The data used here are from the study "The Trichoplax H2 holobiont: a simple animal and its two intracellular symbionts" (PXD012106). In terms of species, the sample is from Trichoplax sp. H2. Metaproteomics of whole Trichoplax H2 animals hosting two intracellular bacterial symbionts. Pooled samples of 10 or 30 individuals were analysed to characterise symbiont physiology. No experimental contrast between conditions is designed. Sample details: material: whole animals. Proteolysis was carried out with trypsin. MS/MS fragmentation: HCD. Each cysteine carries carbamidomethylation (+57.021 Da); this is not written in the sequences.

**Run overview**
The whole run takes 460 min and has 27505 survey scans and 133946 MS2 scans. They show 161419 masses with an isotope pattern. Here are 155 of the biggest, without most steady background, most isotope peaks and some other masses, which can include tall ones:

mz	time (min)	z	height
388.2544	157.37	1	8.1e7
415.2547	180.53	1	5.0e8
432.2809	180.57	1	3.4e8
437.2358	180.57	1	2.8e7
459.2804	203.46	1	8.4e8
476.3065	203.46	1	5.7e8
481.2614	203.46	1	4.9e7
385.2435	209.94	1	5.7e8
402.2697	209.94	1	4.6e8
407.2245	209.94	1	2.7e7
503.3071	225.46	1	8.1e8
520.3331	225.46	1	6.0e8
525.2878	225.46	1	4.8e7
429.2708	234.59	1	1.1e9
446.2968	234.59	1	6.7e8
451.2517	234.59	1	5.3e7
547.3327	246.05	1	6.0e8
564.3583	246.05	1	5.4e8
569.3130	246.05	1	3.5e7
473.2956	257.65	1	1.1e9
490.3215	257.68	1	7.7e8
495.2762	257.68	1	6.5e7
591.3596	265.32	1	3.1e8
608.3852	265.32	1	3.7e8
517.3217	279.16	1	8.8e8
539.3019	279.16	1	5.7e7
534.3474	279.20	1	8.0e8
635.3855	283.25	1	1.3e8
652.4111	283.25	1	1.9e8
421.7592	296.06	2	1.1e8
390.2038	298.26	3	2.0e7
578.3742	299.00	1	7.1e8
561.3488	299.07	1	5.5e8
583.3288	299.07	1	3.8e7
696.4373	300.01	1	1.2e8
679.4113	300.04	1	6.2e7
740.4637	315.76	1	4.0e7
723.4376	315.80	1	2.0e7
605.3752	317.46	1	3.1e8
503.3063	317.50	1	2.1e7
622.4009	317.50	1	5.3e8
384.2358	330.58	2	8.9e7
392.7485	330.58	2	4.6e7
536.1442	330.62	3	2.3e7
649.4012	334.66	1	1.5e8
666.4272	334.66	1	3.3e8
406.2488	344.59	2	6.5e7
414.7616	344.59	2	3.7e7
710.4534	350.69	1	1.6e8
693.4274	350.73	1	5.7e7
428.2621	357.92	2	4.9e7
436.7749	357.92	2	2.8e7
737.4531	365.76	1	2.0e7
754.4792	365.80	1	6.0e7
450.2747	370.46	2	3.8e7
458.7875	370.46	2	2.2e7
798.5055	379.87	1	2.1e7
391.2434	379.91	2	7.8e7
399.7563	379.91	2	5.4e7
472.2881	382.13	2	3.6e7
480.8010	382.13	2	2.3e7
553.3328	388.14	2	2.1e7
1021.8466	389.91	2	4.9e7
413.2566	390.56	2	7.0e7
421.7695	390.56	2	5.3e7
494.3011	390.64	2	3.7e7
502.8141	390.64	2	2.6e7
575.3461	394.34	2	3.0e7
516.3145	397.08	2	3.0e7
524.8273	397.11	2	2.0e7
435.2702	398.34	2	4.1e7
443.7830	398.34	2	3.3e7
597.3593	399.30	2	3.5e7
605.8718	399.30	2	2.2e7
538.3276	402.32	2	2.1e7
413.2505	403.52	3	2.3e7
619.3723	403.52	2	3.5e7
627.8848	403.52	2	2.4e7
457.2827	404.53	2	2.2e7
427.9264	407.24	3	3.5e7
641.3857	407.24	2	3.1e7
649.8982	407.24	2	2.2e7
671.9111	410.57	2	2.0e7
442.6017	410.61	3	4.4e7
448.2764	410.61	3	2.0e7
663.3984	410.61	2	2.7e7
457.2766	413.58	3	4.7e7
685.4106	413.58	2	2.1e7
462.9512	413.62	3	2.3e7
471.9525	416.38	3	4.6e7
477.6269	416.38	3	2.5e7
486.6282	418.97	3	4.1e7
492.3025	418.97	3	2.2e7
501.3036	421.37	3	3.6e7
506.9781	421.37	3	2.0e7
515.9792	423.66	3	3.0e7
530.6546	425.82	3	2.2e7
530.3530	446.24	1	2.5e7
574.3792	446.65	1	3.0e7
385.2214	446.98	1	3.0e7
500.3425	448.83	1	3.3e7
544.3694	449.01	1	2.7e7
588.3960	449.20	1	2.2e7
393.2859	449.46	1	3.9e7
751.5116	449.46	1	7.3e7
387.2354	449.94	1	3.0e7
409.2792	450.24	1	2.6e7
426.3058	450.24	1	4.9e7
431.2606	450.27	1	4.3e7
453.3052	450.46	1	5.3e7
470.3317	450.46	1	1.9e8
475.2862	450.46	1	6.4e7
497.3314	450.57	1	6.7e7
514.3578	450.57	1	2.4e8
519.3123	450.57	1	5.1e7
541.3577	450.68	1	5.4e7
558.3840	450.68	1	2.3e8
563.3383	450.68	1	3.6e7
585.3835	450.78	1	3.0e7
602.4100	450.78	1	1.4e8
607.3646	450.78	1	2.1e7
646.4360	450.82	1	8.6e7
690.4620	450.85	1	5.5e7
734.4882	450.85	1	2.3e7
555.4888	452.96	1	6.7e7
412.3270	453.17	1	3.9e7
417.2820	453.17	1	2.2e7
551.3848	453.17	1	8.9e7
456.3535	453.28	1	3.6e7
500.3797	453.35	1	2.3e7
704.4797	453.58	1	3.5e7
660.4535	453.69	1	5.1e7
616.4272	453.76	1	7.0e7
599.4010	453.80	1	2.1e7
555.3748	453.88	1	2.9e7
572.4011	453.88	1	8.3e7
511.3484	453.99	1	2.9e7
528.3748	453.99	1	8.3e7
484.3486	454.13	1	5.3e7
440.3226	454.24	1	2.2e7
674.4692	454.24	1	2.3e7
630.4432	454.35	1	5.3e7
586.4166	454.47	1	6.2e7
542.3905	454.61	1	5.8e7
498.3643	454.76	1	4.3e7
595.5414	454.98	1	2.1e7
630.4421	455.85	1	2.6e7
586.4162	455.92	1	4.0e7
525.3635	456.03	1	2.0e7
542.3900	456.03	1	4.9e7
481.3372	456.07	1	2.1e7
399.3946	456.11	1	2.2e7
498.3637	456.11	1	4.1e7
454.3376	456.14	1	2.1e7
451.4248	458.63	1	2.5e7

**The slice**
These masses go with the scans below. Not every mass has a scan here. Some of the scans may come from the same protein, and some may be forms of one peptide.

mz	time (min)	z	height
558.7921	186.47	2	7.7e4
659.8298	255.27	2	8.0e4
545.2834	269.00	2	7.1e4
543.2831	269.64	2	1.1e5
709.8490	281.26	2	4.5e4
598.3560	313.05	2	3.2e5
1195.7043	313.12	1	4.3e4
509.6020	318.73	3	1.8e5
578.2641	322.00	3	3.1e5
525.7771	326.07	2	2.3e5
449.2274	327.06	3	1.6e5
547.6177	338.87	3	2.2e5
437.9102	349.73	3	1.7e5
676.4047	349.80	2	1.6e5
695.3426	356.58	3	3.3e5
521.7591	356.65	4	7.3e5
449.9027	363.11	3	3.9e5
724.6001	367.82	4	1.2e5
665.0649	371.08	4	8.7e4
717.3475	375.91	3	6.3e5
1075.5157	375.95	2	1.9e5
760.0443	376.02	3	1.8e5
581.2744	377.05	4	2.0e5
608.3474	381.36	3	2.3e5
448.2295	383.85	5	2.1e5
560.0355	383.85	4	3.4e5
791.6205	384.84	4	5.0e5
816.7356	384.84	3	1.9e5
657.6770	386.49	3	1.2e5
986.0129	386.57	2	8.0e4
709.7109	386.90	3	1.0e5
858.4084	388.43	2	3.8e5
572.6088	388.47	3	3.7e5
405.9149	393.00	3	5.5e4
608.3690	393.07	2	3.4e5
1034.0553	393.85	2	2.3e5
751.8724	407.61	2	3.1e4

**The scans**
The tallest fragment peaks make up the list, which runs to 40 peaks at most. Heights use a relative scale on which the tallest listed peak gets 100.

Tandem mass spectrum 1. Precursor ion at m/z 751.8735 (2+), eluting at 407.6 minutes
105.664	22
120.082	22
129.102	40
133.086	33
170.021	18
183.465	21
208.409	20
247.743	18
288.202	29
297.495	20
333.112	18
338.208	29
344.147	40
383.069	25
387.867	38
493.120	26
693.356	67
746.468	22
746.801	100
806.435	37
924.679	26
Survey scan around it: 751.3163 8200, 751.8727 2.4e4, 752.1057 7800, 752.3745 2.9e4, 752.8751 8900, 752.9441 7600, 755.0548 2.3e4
Peptide candidates:
1. (pyro)-QLLDDELFEELR 90%
Source protein: Protein kinase domain-containing protein (TRIADDRAFT_11272, B3RY32, Trichoplax adhaerens)
Matched peaks: 120.082 -> Imm-F, 288.202 -> y2, 338.208 -> b3, 344.147 -> internal-LDD, 693.356 -> y5, 806.435 -> y6

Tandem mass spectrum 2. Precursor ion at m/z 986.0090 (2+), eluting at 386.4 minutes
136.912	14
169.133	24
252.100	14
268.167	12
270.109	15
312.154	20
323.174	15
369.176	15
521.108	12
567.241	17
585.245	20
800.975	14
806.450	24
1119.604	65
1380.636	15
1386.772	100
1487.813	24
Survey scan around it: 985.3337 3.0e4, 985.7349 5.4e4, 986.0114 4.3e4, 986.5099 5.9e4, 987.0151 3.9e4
Peptide candidates:
1. DGPVDTPAVVVDGVTGVAFR 90%
Source protein: FAD-dependent oxidoreductase domain-containing protein 1 (TRIADDRAFT_50587, B3S2T5, Trichoplax adhaerens)
Matched peaks: 252.100 -> b3-H2O, 268.167 -> internal-PAV, 270.109 -> b3, 312.154 -> internal-PVD, 369.176 -> b4, 567.241 -> b6-H2O, 585.245 -> b6, 806.450 -> y8, 1119.604 -> y11, 1386.772 -> y14, 1487.813 -> y15

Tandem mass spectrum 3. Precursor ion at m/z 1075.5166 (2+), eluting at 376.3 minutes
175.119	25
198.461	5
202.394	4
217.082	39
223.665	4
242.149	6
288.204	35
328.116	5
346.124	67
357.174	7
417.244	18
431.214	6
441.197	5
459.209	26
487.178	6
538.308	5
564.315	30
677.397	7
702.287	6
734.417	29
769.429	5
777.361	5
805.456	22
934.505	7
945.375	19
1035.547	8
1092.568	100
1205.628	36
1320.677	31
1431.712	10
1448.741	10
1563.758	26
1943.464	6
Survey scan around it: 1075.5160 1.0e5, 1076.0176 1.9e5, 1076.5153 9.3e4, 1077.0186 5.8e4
Peptide candidates:
1. TDELQDQDIGTEAGLFEIR 99%
Source protein: T-complex protein 1 subunit gamma (TRIADDRAFT_50033, B3RS97, Trichoplax adhaerens)
Matched peaks: 175.119 -> y1, 217.082 -> b2, 242.149 -> internal-LQ, 288.204 -> y2, 328.116 -> b3-H2O, 346.124 -> b3, 357.174 -> internal-LQD, 417.244 -> y3, 431.214 -> a4, 441.197 -> b4-H2O, 459.209 -> b4, 487.178 -> internal-QDQD, 564.315 -> y4, 677.397 -> y5, 702.287 -> b6, 734.417 -> y6, 805.456 -> y7, 934.505 -> y8, 945.375 -> b8, 1035.547 -> y9, 1092.568 -> y10, 1320.677 -> y12, 1431.712 -> y13-NH3, 1448.741 -> y13, 1563.758 -> y14

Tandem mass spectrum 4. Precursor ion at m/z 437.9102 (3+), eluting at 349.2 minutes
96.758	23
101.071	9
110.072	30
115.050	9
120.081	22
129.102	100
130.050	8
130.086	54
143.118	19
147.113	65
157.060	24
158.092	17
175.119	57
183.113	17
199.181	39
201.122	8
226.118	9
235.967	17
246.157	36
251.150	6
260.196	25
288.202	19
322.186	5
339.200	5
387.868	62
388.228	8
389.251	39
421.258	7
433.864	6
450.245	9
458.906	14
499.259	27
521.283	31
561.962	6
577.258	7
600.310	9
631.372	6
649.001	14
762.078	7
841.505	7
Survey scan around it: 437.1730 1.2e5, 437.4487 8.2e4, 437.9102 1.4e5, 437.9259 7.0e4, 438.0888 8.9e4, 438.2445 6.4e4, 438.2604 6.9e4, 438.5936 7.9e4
Peptide candidates: no reliable match

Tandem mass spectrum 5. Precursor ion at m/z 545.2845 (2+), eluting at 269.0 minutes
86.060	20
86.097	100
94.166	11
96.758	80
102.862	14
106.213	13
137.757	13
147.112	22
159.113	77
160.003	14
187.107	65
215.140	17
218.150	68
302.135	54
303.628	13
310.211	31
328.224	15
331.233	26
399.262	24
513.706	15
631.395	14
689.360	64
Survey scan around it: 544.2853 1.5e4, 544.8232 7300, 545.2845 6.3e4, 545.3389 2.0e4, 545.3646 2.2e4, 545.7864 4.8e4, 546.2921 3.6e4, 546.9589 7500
Peptide candidates:
1. SVDVPVSCVK 90%
Source protein: Phosphoacetylglucosamine mutase (TRIADDRAFT_28324, B3S2Y2, Trichoplax adhaerens)
Matched peaks: 147.112 -> y1, 159.113 -> a2, 187.107 -> b2, 302.135 -> b3, 689.360 -> y6

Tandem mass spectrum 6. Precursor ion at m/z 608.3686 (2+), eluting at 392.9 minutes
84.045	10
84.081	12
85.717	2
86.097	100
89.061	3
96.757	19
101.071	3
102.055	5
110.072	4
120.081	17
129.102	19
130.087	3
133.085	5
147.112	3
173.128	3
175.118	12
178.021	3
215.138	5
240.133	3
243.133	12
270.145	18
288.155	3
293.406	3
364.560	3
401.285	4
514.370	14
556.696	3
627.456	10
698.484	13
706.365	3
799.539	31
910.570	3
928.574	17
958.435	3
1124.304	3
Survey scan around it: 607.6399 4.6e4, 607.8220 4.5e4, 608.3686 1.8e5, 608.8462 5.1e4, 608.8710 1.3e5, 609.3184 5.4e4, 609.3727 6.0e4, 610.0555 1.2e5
Peptide candidates:
1. SSIETAILLLR 99%
Source protein: T-complex protein 1 subunit gamma (TRIADDRAFT_50033, B3RS97, Trichoplax adhaerens)
Matched peaks: 84.045 -> Imm-E-H2O, 86.097 -> Imm-L/I, 102.055 -> Imm-E, 175.118 -> y1, 215.138 -> internal-IE-CO, 243.133 -> internal-IE, 270.145 -> b3-H2O, 288.155 -> b3, 401.285 -> y3, 514.370 -> y4, 627.456 -> y5, 698.484 -> y6, 799.539 -> y7, 910.570 -> y8-H2O, 928.574 -> y8

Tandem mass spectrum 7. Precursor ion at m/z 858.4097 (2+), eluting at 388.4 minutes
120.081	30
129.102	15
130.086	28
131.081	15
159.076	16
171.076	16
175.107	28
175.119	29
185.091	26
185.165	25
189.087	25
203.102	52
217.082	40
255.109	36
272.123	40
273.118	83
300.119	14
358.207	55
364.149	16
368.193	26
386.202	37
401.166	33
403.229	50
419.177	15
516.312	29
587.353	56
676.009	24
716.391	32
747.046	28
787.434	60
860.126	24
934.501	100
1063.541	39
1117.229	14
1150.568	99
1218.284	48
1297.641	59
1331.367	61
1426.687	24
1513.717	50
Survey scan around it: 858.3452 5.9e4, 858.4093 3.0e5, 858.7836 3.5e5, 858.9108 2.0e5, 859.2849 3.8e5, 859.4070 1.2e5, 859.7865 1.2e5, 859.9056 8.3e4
Peptide candidates:
1. TTSEFSEFAEAIVER 99%
Source protein: Eukaryotic translation initiation factor 3 subunit J (TRIADDRAFT_54369, B3RRU4, Trichoplax adhaerens)
Matched peaks: 120.081 -> Imm-F, 171.076 -> internal-TS-H2O, 175.107 -> a2, 175.119 -> y1, 185.091 -> b2-H2O, 189.087 -> internal-TS, 203.102 -> b2, 217.082 -> internal-SE, 272.123 -> b3-H2O, 364.149 -> internal-SEF, 386.202 -> y3-NH3, 401.166 -> b4-H2O, 403.229 -> y3, 419.177 -> b4, 516.312 -> y4, 587.353 -> y5, 716.391 -> y6, 787.434 -> y7, 934.501 -> y8, 1063.541 -> y9, 1150.568 -> y10, 1297.641 -> y11, 1426.687 -> y12, 1513.717 -> y13

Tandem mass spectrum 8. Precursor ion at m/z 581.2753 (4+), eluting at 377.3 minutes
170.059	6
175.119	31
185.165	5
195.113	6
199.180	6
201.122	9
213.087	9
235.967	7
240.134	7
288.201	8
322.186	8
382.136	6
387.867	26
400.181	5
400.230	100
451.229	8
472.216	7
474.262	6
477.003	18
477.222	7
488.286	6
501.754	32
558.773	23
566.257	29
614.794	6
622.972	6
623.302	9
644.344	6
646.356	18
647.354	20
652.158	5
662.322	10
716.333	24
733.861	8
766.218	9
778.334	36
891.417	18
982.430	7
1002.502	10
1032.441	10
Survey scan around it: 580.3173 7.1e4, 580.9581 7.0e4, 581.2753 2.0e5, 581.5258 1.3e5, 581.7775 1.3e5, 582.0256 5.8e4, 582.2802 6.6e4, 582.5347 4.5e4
Peptide candidates:
1. AIHEDPDIWENPDKFDPQR 99%
Source protein: Cytochrome P450 (TRIADDRAFT_13732, B3RU50, Trichoplax adhaerens)
Matched peaks: 175.119 -> y1, 213.087 -> internal-DP, 322.186 -> b3, 382.136 -> internal-HED, 400.230 -> y3, 451.229 -> b4, 501.754 -> y8²⁺, 558.773 -> y9²⁺, 566.257 -> b5, 623.302 -> y10²⁺, 662.322 -> y5, 716.333 -> y11²⁺, 778.334 -> b7, 891.417 -> b8, 1002.502 -> y8

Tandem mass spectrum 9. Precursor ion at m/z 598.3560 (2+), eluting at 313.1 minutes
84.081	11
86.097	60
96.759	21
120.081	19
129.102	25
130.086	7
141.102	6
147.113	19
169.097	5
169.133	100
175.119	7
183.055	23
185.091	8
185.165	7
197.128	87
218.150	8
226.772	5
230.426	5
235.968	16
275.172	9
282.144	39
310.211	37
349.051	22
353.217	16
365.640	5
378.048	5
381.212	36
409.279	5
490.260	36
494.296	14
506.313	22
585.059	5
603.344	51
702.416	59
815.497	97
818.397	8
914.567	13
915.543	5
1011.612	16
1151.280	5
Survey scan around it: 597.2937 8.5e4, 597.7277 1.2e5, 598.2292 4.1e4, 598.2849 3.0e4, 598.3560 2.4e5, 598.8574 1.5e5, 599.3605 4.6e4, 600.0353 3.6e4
Peptide candidates:
1. (ac)-AAPVLVLSQGAK 99%
Source protein: T-complex protein 1 subunit gamma (TRIADDRAFT_50033, B3RS97, Trichoplax adhaerens)
Matched peaks: 84.081 -> Imm-K-NH3, 86.097 -> Imm-L/I, 129.102 -> y1-H2O, 130.086 -> y1-NH3, 141.102 -> internal-AP-CO, 147.113 -> y1, 169.097 -> internal-AP, 169.133 -> internal-PV-CO, 185.091 -> b2, 197.128 -> internal-PV, 218.150 -> y2, 275.172 -> y3, 282.144 -> b3, 310.211 -> internal-PVL, 353.217 -> a4, 381.212 -> b4, 409.279 -> internal-PVLV, 490.260 -> y5, 494.296 -> b5, 506.313 -> y10²⁺, 603.344 -> y6, 702.416 -> y7, 815.497 -> y8, 914.567 -> y9, 1011.612 -> y10

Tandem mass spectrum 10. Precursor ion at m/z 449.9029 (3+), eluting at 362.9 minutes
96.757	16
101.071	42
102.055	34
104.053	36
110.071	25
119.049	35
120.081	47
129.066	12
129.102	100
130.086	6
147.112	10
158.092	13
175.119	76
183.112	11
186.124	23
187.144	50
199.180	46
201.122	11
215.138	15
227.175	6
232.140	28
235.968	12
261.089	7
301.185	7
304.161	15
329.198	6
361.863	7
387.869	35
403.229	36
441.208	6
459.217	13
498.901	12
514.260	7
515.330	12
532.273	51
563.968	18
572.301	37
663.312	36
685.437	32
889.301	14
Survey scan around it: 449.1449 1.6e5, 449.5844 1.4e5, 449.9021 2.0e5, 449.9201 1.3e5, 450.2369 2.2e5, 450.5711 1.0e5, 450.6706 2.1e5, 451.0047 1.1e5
Peptide candidates:
1. GASKDILMEVER 99%
Source protein: T-complex protein 1 subunit gamma (TRIADDRAFT_50033, B3RS97, Trichoplax adhaerens)
Matched peaks: 101.071 -> a2, 102.055 -> Imm-E, 104.053 -> Imm-M, 129.066 -> b2, 158.092 -> y1-NH3, 175.119 -> y1, 304.161 -> y2, 403.229 -> y3, 441.208 -> b5-H2O, 459.217 -> b5, 514.260 -> y4-H2O, 532.273 -> y4, 572.301 -> b6, 663.312 -> y5

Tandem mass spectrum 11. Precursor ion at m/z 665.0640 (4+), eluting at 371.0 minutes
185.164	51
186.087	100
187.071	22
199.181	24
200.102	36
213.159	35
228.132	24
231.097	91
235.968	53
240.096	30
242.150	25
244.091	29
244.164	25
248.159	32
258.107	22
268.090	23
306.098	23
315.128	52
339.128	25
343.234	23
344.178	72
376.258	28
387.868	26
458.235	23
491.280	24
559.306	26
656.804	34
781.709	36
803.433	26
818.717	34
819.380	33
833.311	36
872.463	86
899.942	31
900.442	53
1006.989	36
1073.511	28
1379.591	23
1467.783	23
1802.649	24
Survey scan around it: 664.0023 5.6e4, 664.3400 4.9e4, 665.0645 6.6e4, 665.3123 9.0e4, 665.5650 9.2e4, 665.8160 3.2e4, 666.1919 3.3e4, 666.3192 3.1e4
Peptide candidates:
1. NAEGAAMDVAEEKHLQEDIDDKTK 90%
Source protein: Pinin (TRIADDRAFT_59793, B3S6G1, Trichoplax adhaerens)
Matched peaks: 186.087 -> b2, 200.102 -> internal-GAA, 240.096 -> internal-AEG-H2O, 248.159 -> y2, 258.107 -> internal-AEG, 315.128 -> b3, 376.258 -> y3, 491.280 -> y4, 781.709 -> y21³⁺, 899.942 -> y15²⁺, 900.442 -> y15²⁺ isotope, 1006.989 -> y17²⁺, 1073.511 -> y9-H2O

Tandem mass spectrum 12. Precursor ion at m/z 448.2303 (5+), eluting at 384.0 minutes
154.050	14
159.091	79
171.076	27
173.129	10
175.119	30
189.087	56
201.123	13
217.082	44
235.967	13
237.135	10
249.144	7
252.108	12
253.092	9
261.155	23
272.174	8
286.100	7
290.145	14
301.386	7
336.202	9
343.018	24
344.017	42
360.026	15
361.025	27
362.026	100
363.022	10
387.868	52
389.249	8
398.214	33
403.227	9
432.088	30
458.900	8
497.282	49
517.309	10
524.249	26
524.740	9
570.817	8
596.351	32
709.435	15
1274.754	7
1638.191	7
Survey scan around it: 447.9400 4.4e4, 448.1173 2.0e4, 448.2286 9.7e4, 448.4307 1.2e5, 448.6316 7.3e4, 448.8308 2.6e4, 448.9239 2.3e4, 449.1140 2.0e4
Peptide candidates:
1. SEVTEHDKSESLWLVVHNK 90%
Source protein: Cytochrome b5 (TRIADDRAFT_9293, B3SCI3, Trichoplax adhaerens)
Matched peaks: 159.091 -> Imm-W, 189.087 -> a2, 217.082 -> b2, 249.144 -> y4²⁺, 261.155 -> y2, 336.202 -> internal-VVH, 398.214 -> y3, 497.282 -> y4, 596.351 -> y5, 709.435 -> y6

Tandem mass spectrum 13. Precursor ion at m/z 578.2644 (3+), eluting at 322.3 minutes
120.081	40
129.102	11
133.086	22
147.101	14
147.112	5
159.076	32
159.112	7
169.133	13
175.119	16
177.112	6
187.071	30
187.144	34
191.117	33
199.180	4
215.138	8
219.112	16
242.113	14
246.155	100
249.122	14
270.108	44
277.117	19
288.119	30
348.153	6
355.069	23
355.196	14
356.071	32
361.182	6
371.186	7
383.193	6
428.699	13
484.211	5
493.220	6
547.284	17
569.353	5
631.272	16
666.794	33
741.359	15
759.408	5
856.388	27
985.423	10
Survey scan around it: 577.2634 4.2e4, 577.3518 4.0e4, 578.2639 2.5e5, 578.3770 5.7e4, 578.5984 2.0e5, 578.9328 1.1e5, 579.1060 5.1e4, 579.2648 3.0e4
Peptide candidates:
1. DATIAFEEN(deam)GHSVDAR 99%
Source protein: Cytochrome b5 (TRIADDRAFT_9293, B3SCI3, Trichoplax adhaerens)
Matched peaks: 120.081 -> Imm-F, 159.076 -> a2, 175.119 -> y1, 187.071 -> b2, 187.144 -> internal-TI-CO, 191.117 -> internal-AF-CO, 215.138 -> internal-TI, 219.112 -> internal-AF, 246.155 -> y2, 249.122 -> internal-FE-CO, 270.108 -> b3-H2O, 277.117 -> internal-FE, 288.119 -> b3, 348.153 -> internal-AFE, 361.182 -> y3, 371.186 -> y7²⁺, 383.193 -> b4-H2O, 428.699 -> y8²⁺, 484.211 -> y9-H2O²⁺, 493.220 -> y9²⁺, 547.284 -> y5, 631.272 -> y11²⁺, 666.794 -> y12²⁺, 741.359 -> y7, 856.388 -> y8, 985.423 -> y9

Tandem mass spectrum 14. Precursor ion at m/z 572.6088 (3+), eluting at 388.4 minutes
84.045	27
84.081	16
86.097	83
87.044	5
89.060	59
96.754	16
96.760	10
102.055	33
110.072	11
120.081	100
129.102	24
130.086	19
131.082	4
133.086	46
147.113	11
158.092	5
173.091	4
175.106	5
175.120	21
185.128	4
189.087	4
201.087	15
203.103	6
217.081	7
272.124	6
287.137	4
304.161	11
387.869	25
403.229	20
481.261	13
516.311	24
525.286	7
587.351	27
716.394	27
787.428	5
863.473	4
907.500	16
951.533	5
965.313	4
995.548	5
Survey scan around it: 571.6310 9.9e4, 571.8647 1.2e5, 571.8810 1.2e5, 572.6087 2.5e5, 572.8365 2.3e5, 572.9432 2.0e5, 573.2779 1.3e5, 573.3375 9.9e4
The same neutral mass as scan 7, in a different charge state and at about the same time. The peaks in common include scan 7's b2, y1, y3, y4, y5, y6 and y7.
Peptide candidates:
1. TTSEFSEFAEAIVER 99%
Source protein: Eukaryotic translation initiation factor 3 subunit J (TRIADDRAFT_54369, B3RRU4, Trichoplax adhaerens)
Matched peaks: 84.045 -> Imm-E-H2O, 86.097 -> Imm-L/I, 102.055 -> Imm-E, 120.081 -> Imm-F, 158.092 -> y1-NH3, 173.091 -> internal-AE-CO, 175.106 -> a2, 175.120 -> y1, 185.128 -> internal-AI, 189.087 -> internal-TS, 201.087 -> internal-AE, 203.103 -> b2, 217.081 -> internal-SE, 272.124 -> b3-H2O, 287.137 -> y2-NH3, 304.161 -> y2, 403.229 -> y3, 516.311 -> y4, 587.351 -> y5, 716.394 -> y6, 787.428 -> y7

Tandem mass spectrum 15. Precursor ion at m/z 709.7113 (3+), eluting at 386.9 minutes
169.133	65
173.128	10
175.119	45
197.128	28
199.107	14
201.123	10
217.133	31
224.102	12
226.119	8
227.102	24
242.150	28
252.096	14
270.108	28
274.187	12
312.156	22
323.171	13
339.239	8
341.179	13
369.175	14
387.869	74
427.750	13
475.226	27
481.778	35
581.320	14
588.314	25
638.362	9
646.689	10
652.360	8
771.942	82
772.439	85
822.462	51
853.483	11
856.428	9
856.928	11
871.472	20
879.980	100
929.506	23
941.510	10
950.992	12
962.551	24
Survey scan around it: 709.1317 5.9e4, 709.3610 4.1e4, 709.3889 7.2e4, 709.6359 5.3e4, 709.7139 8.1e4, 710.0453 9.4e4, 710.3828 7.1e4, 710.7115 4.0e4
Against scan 2, the neutral mass is about 156.11 Da heavier. Recurring here: that scan's b3 and b4. Moved by the same mass: scan 2's y8 to 962.551 (y9 here).
Peptide candidates:
1. DGPVDTPAVVVDGVTGVAFRR 90%
Source protein: FAD-dependent oxidoreductase domain-containing protein 1 (TRIADDRAFT_50587, B3S2T5, Trichoplax adhaerens)
Matched peaks: 169.133 -> internal-PV-CO, 173.128 -> internal-VT-CO, 175.119 -> y1, 197.128 -> internal-PV, 199.107 -> internal-TP, 201.123 -> internal-VT, 252.096 -> b3-H2O, 270.108 -> b3, 312.156 -> internal-PVD, 341.179 -> a4, 369.175 -> b4, 481.778 -> y9²⁺, 638.362 -> y12²⁺, 652.360 -> y19³⁺, 771.942 -> y15²⁺, 772.439 -> y15²⁺ isotope, 822.462 -> y16²⁺, 871.472 -> y17-NH3²⁺, 879.980 -> y17²⁺, 929.506 -> y18²⁺, 962.551 -> y9

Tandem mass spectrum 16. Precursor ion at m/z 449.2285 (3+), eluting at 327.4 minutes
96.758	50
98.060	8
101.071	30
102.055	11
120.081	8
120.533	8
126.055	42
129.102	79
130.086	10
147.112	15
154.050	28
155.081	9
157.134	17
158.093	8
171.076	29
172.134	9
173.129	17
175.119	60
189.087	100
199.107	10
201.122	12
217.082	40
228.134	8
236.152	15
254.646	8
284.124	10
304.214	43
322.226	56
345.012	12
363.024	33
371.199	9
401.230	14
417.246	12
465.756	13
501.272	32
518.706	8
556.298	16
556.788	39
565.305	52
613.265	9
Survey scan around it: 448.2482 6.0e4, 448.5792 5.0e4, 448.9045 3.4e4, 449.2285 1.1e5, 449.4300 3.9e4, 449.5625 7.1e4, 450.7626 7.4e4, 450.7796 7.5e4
Peptide candidates:
1. SEQAELRDIER 98%
Source protein: Pinin (TRIADDRAFT_59793, B3S6G1, Trichoplax adhaerens)
Matched peaks: 101.071 -> Imm-Q, 102.055 -> Imm-E, 158.093 -> y1-NH3, 175.119 -> y1, 189.087 -> a2, 217.082 -> b2, 401.230 -> y6²⁺, 417.246 -> y3, 465.756 -> y7²⁺, 501.272 -> y8²⁺, 556.298 -> y9-H2O²⁺, 556.788 -> y9-NH3²⁺, 565.305 -> y9²⁺

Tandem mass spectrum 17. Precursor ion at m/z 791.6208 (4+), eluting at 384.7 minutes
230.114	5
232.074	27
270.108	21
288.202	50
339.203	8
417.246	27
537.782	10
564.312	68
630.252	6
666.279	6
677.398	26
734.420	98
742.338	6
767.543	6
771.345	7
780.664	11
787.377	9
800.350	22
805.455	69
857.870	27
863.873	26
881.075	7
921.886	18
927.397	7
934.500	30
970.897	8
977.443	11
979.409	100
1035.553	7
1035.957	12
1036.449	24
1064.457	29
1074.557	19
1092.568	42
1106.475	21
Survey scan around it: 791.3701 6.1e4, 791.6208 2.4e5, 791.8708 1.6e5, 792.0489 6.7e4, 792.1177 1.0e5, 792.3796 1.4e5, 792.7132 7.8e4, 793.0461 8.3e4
Peptide candidates:
1. ACGATVCHRTDELQDQDIGTEAGLFEIR isolated at M+1 99%
Source protein: T-complex protein 1 subunit gamma (TRIADDRAFT_50033, B3RS97, Trichoplax adhaerens)
Matched peaks: 230.114 -> internal-GAT, 232.074 -> b2, 288.202 -> y2, 339.203 -> y5²⁺, 417.246 -> y3, 537.782 -> y10-H2O²⁺, 564.312 -> y4, 677.398 -> y5, 734.420 -> y6, 800.350 -> b14²⁺, 805.455 -> y7, 857.870 -> b15²⁺, 921.886 -> b16²⁺, 934.500 -> y8, 970.897 -> b17-NH3²⁺, 979.409 -> b17²⁺, 1035.553 -> y9, 1035.957 -> b18²⁺, 1064.457 -> b19²⁺, 1074.557 -> y10-H2O, 1092.568 -> y10, 1106.475 -> b20-NH3²⁺

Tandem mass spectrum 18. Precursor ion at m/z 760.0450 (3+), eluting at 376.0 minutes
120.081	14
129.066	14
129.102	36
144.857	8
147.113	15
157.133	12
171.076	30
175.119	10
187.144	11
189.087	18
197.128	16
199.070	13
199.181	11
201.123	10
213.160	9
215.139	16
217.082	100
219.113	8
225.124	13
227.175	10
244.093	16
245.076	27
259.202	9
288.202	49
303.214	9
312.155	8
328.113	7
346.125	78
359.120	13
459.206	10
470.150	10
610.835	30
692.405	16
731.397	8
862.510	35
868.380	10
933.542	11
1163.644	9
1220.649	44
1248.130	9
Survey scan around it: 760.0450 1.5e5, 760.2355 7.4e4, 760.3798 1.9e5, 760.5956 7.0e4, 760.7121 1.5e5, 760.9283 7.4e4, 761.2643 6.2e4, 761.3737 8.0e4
Against scan 3, the neutral mass is about 128.09 Da heavier. Recurring here: that scan's b2, b3 and b4. Moved by the same mass: that scan's y1 to 303.214 (y2 here), y4 to 692.405 (y5 here), y6 to 862.510 (y7 here), y7 to 933.542 (y8 here), y9 to 1163.644 (y10 here).
Peptide candidates:
1. TDELQDQDIGTEAGLFEIRK 99%
Source protein: T-complex protein 1 subunit gamma (TRIADDRAFT_50033, B3RS97, Trichoplax adhaerens)
Matched peaks: 120.081 -> Imm-F, 129.066 -> internal-AG, 129.102 -> y1-H2O, 147.113 -> y1, 189.087 -> a2, 199.070 -> b2-H2O, 217.082 -> b2, 244.093 -> internal-QD, 245.076 -> internal-DE, 303.214 -> y2, 328.113 -> b3-H2O, 346.125 -> b3, 359.120 -> internal-DQD, 459.206 -> b4, 610.835 -> y11²⁺, 692.405 -> y5, 862.510 -> y7, 933.542 -> y8, 1163.644 -> y10, 1220.649 -> y11

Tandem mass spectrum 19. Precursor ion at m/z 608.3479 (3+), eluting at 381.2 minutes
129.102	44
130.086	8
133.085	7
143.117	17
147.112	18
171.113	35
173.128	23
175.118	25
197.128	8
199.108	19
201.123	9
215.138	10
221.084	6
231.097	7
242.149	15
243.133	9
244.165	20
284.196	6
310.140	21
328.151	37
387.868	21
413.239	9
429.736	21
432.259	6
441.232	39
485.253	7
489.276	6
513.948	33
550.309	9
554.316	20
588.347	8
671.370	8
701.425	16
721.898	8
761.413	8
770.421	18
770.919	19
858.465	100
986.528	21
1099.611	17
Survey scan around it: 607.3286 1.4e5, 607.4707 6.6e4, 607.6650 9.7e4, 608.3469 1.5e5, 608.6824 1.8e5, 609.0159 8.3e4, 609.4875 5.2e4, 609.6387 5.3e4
Peptide candidates:
1. LGIPTEILQPSEIKER 99%
Source protein: FAD-dependent oxidoreductase domain-containing protein 1 (TRIADDRAFT_50587, B3S2T5, Trichoplax adhaerens)
Matched peaks: 143.117 -> a2, 171.113 -> b2, 175.118 -> y1, 199.108 -> internal-PT, 215.138 -> internal-EI-CO, 231.097 -> internal-TE, 242.149 -> internal-LQ, 243.133 -> internal-EI, 284.196 -> b3, 310.140 -> internal-PTE-H2O, 328.151 -> internal-PTE, 429.736 -> y7²⁺, 432.259 -> y3, 441.232 -> internal-IPTE, 485.253 -> y8-NH3²⁺, 513.948 -> y13³⁺, 550.309 -> y9²⁺, 554.316 -> internal-PTEIL, 671.370 -> y11²⁺, 721.898 -> y12²⁺, 761.413 -> y6, 770.421 -> y13²⁺, 770.919 -> y13²⁺ isotope, 858.465 -> y7, 986.528 -> y8, 1099.611 -> y9

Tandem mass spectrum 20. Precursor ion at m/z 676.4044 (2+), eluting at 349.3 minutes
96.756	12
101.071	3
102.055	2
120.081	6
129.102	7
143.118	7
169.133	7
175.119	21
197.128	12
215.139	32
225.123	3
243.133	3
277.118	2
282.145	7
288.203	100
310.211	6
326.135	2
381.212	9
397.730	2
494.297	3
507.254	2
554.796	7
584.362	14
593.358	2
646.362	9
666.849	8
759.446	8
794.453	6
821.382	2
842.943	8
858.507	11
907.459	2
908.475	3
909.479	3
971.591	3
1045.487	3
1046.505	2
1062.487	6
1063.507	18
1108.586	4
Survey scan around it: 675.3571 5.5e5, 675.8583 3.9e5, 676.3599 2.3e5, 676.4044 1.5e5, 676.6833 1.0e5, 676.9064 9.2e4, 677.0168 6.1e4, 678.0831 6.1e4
Against scan 9, the neutral mass is about 156.10 Da heavier. Shared peaks include that scan's b3, b4 and b5. Moved by the same mass, divided by the ion's charge: that scan's y5 to 646.362 (y6 here), y6 to 759.446 (y7 here), y7 to 858.507 (y8 here), y8 to 971.591 (y9 here), y10²⁺ to 584.362 (y11²⁺ here).
Peptide candidates:
1. (ac)-AAPVLVLSQGAKR 99%
Source protein: T-complex protein 1 subunit gamma (TRIADDRAFT_50033, B3RS97, Trichoplax adhaerens)
Matched peaks: 101.071 -> Imm-Q, 175.119 -> y1, 282.145 -> b3, 310.211 -> internal-PVL, 381.212 -> b4, 494.297 -> b5, 584.362 -> y11²⁺, 646.362 -> y6, 759.446 -> y7, 858.507 -> y8, 971.591 -> y9

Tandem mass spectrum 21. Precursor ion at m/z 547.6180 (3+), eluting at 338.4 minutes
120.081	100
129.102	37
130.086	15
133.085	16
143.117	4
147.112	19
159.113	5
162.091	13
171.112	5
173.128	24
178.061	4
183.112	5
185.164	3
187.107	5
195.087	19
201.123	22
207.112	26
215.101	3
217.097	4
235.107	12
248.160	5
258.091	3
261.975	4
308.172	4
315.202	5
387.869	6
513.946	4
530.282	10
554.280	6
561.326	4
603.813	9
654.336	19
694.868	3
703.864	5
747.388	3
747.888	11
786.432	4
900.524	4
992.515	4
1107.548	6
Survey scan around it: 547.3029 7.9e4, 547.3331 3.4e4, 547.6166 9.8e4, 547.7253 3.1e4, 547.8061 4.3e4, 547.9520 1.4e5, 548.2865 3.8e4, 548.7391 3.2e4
Peptide candidates:
1. FSVTVDTSKDAELTK 99%
Source protein: T-complex protein 1 subunit gamma (TRIADDRAFT_50033, B3RS97, Trichoplax adhaerens)
Matched peaks: 120.081 -> Imm-F, 129.102 -> y1-H2O, 130.086 -> y1-NH3, 147.112 -> y1, 159.113 -> internal-SV-CO, 173.128 -> internal-VT-CO, 183.112 -> internal-VT-H2O, 187.107 -> internal-SV, 201.123 -> internal-VT, 207.112 -> a2, 215.101 -> internal-VD, 217.097 -> b2-H2O, 235.107 -> b2, 248.160 -> y2, 554.280 -> y10²⁺, 561.326 -> y5, 603.813 -> y11²⁺, 654.336 -> y12²⁺, 694.868 -> y13-H2O²⁺, 703.864 -> y13²⁺, 747.388 -> y14²⁺, 786.432 -> y7-H2O, 992.515 -> y9, 1107.548 -> y10

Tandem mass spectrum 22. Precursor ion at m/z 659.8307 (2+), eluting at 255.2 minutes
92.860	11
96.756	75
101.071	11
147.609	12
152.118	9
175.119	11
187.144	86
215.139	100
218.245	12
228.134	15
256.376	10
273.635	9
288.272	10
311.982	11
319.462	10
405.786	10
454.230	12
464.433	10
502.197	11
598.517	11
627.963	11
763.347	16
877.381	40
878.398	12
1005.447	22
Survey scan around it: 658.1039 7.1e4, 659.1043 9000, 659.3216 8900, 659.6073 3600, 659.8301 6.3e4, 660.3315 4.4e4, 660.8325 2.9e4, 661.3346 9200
Peptide candidates:
1. TLVQNCGGNSIR 90%
Source protein: T-complex protein 1 subunit gamma (TRIADDRAFT_50033, B3RS97, Trichoplax adhaerens)
Matched peaks: 101.071 -> Imm-Q, 175.119 -> y1, 187.144 -> a2, 215.139 -> b2, 228.134 -> internal-VQ, 763.347 -> y7, 877.381 -> y8, 1005.447 -> y9

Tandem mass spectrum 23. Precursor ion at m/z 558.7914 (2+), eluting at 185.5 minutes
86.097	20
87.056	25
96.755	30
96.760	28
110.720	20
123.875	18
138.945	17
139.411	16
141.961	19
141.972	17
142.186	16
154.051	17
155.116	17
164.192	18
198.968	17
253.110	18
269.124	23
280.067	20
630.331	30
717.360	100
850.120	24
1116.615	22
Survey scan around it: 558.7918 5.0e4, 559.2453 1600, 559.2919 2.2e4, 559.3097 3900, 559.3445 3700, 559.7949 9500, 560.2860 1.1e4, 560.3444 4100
Peptide candidates: unidentified

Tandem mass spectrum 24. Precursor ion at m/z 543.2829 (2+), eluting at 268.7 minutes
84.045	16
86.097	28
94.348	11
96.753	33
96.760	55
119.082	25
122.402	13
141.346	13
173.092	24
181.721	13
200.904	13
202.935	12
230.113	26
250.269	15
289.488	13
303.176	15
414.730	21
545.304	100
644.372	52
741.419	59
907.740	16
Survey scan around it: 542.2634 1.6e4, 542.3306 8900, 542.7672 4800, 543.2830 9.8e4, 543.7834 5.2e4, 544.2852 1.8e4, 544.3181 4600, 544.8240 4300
Peptide candidates:
1. TQDPVEQLR 99%
Source protein: EF-hand domain-containing protein (TRIADDRAFT_28500, B3S3S6, Trichoplax adhaerens)
Matched peaks: 84.045 -> Imm-E-H2O, 86.097 -> Imm-L/I, 230.113 -> b2, 545.304 -> y4, 644.372 -> y5, 741.419 -> y6

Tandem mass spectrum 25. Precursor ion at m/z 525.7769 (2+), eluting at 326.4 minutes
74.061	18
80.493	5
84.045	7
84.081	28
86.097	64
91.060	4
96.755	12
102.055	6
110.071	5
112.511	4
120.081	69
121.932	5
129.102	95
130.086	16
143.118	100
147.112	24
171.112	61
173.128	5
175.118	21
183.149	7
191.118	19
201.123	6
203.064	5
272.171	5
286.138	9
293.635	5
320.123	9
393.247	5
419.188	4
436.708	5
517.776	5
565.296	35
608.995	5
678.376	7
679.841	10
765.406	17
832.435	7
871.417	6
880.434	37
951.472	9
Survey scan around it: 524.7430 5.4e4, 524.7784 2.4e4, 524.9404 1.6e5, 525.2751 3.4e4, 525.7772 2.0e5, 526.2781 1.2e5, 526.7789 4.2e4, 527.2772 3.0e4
Peptide candidates:
1. VADSIGDFVK 99%
Source protein: histidine--tRNA ligase (TRIADDRAFT_58286, B3S1G9, Trichoplax adhaerens)
Matched peaks: 84.081 -> Imm-K-NH3, 86.097 -> Imm-L/I, 120.081 -> Imm-F, 129.102 -> y1-H2O, 130.086 -> y1-NH3, 143.118 -> a2, 147.112 -> y1, 171.112 -> b2, 173.128 -> internal-SI-CO, 201.123 -> internal-SI, 203.064 -> internal-DS, 286.138 -> b3, 320.123 -> internal-GDF, 393.247 -> y3, 419.188 -> internal-GDFV, 565.296 -> y5, 678.376 -> y6, 765.406 -> y7, 880.434 -> y8, 951.472 -> y9

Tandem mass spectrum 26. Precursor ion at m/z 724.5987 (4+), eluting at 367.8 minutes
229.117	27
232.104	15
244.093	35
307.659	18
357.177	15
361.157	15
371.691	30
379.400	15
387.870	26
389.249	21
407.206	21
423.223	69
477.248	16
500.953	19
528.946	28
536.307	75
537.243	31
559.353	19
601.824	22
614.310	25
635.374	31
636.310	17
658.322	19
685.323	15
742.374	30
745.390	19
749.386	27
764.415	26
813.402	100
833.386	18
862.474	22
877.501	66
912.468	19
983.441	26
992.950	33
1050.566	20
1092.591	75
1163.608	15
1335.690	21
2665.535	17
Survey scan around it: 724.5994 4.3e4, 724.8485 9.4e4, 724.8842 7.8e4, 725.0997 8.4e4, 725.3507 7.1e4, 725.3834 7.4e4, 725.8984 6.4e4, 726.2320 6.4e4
Peptide candidates:
1. KLEDQQAVEDADM(ox)ENIQDTFGINKK 90%
Source protein: Eukaryotic translation initiation factor 3 subunit J (TRIADDRAFT_54369, B3RRU4, Trichoplax adhaerens)
Matched peaks: 307.659 -> b5²⁺, 357.177 -> internal-ENI, 371.691 -> b6²⁺, 389.249 -> y3, 407.206 -> b7²⁺, 559.353 -> y5, 614.310 -> b5, 742.374 -> b6, 813.402 -> b7, 912.468 -> b8, 983.441 -> y17-H2O²⁺, 1050.566 -> y9

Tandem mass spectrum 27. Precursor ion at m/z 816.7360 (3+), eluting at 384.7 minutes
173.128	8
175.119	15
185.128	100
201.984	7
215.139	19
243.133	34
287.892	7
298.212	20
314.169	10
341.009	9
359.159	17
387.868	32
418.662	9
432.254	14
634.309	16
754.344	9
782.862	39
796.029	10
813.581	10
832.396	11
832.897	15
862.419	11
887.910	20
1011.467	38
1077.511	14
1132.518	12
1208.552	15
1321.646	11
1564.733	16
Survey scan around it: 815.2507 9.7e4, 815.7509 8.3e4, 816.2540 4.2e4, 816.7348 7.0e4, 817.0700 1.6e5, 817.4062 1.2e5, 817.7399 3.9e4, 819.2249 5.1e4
Peptide candidates:
1. IALETEQVGADIMTNLDSDREK 99%
Source protein: Vesicle transport v-SNARE N-terminal domain-containing protein (TRIADDRAFT_60180, B3S7I7, Trichoplax adhaerens)
Matched peaks: 185.128 -> b2, 215.139 -> internal-LE-CO, 243.133 -> internal-LE, 298.212 -> b3, 314.169 -> internal-ALE, 432.254 -> y3, 634.309 -> y5, 754.344 -> y13²⁺, 782.862 -> y14²⁺, 832.396 -> y15²⁺, 832.897 -> y15²⁺ isotope, 862.419 -> y7, 887.910 -> y16-NH3²⁺, 1011.467 -> y18²⁺, 1077.511 -> y9, 1132.518 -> y20²⁺, 1208.552 -> y10, 1321.646 -> y11, 1564.733 -> y14

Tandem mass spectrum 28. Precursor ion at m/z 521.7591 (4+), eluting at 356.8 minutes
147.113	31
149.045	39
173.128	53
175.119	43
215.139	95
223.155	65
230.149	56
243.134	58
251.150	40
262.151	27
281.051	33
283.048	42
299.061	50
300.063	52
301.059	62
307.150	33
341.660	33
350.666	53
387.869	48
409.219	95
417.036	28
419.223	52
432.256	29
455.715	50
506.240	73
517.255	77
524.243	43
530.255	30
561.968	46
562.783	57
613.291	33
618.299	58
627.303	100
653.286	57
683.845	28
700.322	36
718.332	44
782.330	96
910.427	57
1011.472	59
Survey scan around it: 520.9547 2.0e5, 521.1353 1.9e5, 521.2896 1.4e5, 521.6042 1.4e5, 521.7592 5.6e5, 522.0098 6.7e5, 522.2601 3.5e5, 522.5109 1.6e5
Peptide candidates:
1. KGESQTSLEITKEEDFSR 99%
Source protein: T-complex protein 1 subunit gamma (TRIADDRAFT_50033, B3RS97, Trichoplax adhaerens)
Matched peaks: 175.119 -> y1, 215.139 -> internal-IT, 230.149 -> internal-TK, 243.134 -> internal-LE, 262.151 -> y2, 307.150 -> b6-H2O²⁺, 350.666 -> b7-H2O²⁺, 409.219 -> y3, 455.715 -> y7²⁺, 506.240 -> y8²⁺, 517.255 -> precursor-H2O⁴⁺, 524.243 -> y4, 530.255 -> b5, 562.783 -> y9²⁺, 613.291 -> b6-H2O, 618.299 -> y10-H2O²⁺, 627.303 -> y10²⁺, 653.286 -> y5, 683.845 -> y11²⁺, 700.322 -> b7-H2O, 718.332 -> b7, 782.330 -> y6, 910.427 -> y7, 1011.472 -> y8

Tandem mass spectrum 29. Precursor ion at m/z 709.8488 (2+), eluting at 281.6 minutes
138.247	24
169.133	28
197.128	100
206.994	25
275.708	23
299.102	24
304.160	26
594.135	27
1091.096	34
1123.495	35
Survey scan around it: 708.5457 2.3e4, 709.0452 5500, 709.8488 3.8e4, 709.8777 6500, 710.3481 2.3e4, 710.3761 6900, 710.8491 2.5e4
Peptide candidates:
1. VPVETQFQADER 90%
Source protein: Proline dehydrogenase (TRIADDRAFT_1010, B3S1L1, Trichoplax adhaerens)
Matched peaks: 169.133 -> a2, 197.128 -> b2, 304.160 -> y2, 1123.495 -> y9

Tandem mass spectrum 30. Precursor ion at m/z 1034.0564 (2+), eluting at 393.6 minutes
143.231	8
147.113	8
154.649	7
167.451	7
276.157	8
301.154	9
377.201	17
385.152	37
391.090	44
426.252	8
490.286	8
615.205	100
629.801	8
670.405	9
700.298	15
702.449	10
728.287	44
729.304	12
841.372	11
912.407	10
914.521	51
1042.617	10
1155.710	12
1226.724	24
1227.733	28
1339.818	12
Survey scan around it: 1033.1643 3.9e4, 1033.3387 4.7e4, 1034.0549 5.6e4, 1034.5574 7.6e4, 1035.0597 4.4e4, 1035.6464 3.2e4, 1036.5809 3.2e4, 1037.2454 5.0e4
Peptide candidates:
1. (pyro)-QICDDIIALKPDLVITEK 99%
Source protein: T-complex protein 1 subunit gamma (TRIADDRAFT_50033, B3RS97, Trichoplax adhaerens)
Matched peaks: 147.113 -> y1, 276.157 -> y2, 377.201 -> y3, 385.152 -> b3, 391.090 -> internal-CDD, 490.286 -> y4, 615.205 -> b5, 670.405 -> y12²⁺, 700.298 -> a6, 702.449 -> y6, 728.287 -> b6, 841.372 -> b7, 912.407 -> b8, 914.521 -> y8, 1042.617 -> y9, 1155.710 -> y10, 1226.724 -> y11, 1227.733 -> y11 isotope, 1339.818 -> y12

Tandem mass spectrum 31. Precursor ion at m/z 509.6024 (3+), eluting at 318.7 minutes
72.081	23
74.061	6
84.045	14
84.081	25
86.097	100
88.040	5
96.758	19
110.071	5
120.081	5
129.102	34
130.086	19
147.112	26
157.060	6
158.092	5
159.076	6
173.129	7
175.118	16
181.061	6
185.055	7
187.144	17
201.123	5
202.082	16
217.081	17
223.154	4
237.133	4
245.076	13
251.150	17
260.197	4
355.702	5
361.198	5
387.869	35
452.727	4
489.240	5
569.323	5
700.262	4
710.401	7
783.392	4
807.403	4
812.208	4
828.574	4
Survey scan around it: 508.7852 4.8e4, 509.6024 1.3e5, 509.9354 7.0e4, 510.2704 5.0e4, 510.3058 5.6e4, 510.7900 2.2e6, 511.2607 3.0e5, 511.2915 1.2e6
Peptide candidates:
1. SNTSLNSIHQNAIK 90%
Source protein: Actin-related protein 2/3 complex subunit (TRIADDRAFT_60814, B3S988, Trichoplax adhaerens)
Matched peaks: 74.061 -> y1²⁺, 84.045 -> Imm-Q-NH3, 84.081 -> Imm-K-NH3, 86.097 -> Imm-L/I, 110.071 -> Imm-H, 129.102 -> y1-H2O, 130.086 -> y1-NH3, 147.112 -> y1, 185.055 -> b2-NH3, 202.082 -> b2, 260.197 -> y2, 355.702 -> y6²⁺, 569.323 -> y10²⁺, 710.401 -> y6

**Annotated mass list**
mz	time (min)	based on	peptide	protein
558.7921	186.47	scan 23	unlabelled	-
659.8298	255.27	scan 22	TLVQNCGGNSIR	T-complex protein 1 subunit gamma (B3RS97)
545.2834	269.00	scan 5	SVDVPVSCVK	Phosphoacetylglucosamine mutase (B3S2Y2)
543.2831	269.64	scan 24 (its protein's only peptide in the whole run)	TQDPVEQLR	EF-hand domain-containing protein (B3S3S6) (rests on one peptide)
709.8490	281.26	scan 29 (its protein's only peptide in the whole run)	VPVETQFQADER	Proline dehydrogenase (B3S1L1) (rests on one peptide)
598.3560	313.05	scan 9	(ac)-AAPVLVLSQGAK	T-complex protein 1 subunit gamma (B3RS97)
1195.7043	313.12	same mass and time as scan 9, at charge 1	(ac)-AAPVLVLSQGAK	T-complex protein 1 subunit gamma (B3RS97)
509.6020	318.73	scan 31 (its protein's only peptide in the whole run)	SNTSLNSIHQNAIK	Actin-related protein 2/3 complex subunit (B3S988) (rests on one peptide)
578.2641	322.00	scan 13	DATIAFEEN(deam)GHSVDAR	Cytochrome b5 (B3SCI3)
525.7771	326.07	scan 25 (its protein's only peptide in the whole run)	VADSIGDFVK	histidine--tRNA ligase (B3S1G9) (rests on one peptide)
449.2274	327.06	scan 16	SEQAELRDIER	Pinin (B3S6G1)
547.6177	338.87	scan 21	FSVTVDTSKDAELTK	T-complex protein 1 subunit gamma (B3RS97)
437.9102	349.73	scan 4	unlabelled	-
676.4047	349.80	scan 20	(ac)-AAPVLVLSQGAKR	T-complex protein 1 subunit gamma (B3RS97)
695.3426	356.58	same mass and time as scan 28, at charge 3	KGESQTSLEITKEEDFSR	T-complex protein 1 subunit gamma (B3RS97)
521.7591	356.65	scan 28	KGESQTSLEITKEEDFSR	T-complex protein 1 subunit gamma (B3RS97)
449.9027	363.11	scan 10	GASKDILMEVER	T-complex protein 1 subunit gamma (B3RS97)
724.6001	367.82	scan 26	KLEDQQAVEDADM(ox)ENIQDTFGINKK	Eukaryotic translation initiation factor 3 subunit J (B3RRU4)
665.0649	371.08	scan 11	NAEGAAMDVAEEKHLQEDIDDKTK	Pinin (B3S6G1)
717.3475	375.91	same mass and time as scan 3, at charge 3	TDELQDQDIGTEAGLFEIR	T-complex protein 1 subunit gamma (B3RS97)
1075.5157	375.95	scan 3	TDELQDQDIGTEAGLFEIR	T-complex protein 1 subunit gamma (B3RS97)
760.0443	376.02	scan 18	TDELQDQDIGTEAGLFEIRK	T-complex protein 1 subunit gamma (B3RS97)
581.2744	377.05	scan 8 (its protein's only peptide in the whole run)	AIHEDPDIWENPDKFDPQR	Cytochrome P450 (B3RU50) (rests on one peptide)
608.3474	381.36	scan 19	LGIPTEILQPSEIKER	FAD-dependent oxidoreductase domain-containing protein 1 (B3S2T5)
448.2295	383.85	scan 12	SEVTEHDKSESLWLVVHNK	Cytochrome b5 (B3SCI3)
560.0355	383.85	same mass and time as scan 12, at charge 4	SEVTEHDKSESLWLVVHNK	Cytochrome b5 (B3SCI3)
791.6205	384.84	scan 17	ACGATVCHRTDELQDQDIGTEAGLFEIR isolated at M+1	T-complex protein 1 subunit gamma (B3RS97)
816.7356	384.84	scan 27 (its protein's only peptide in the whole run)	IALETEQVGADIMTNLDSDREK	Vesicle transport v-SNARE N-terminal domain-containing protein (B3S7I7) (rests on one peptide)
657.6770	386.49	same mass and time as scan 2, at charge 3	DGPVDTPAVVVDGVTGVAFR	FAD-dependent oxidoreductase domain-containing protein 1 (B3S2T5)
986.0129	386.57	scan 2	DGPVDTPAVVVDGVTGVAFR	FAD-dependent oxidoreductase domain-containing protein 1 (B3S2T5)
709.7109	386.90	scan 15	DGPVDTPAVVVDGVTGVAFRR	FAD-dependent oxidoreductase domain-containing protein 1 (B3S2T5)
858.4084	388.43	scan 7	TTSEFSEFAEAIVER	Eukaryotic translation initiation factor 3 subunit J (B3RRU4)
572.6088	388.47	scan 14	TTSEFSEFAEAIVER	Eukaryotic translation initiation factor 3 subunit J (B3RRU4)
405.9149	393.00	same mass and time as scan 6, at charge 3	SSIETAILLLR	T-complex protein 1 subunit gamma (B3RS97)
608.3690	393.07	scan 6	SSIETAILLLR	T-complex protein 1 subunit gamma (B3RS97)
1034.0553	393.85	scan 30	(pyro)-QICDDIIALKPDLVITEK	T-complex protein 1 subunit gamma (B3RS97)
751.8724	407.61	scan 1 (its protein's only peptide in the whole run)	(pyro)-QLLDDELFEELR	Protein kinase domain-containing protein (B3RY32) (rests on one peptide)

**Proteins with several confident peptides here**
- Scans 2, 15 and 19: 3 peptides of FAD-dependent oxidoreductase domain-containing protein 1 (TRIADDRAFT_50587, B3S2T5, Trichoplax adhaerens). These scans cover residues 142-157 and 280-300 of its 442 residues.
- Scans 3, 6, 9, 10, 17, 18, 20, 21, 22, 28 and 30: 11 peptides of T-complex protein 1 subunit gamma (TRIADDRAFT_50033, B3RS97, Trichoplax adhaerens). These scans cover residues 2-14, 139-153, 248-265, 276-293, 325-353, 377-388, 449-460 and 506-516 of its 537 residues.
- Scans 7, 14 and 26: 2 peptides of Eukaryotic translation initiation factor 3 subunit J (TRIADDRAFT_54369, B3RRU4, Trichoplax adhaerens). These scans cover residues 97-121 and 130-144 of its 225 residues.
- Scans 11 and 16: 2 peptides of Pinin (TRIADDRAFT_59793, B3S6G1, Trichoplax adhaerens). These scans cover residues 200-210 and 291-314 of its 378 residues.
- Scans 12 and 13: 2 peptides of Cytochrome b5 (TRIADDRAFT_9293, B3SCI3, Trichoplax adhaerens). These scans cover residues 6-24 and 49-64 of its 75 residues.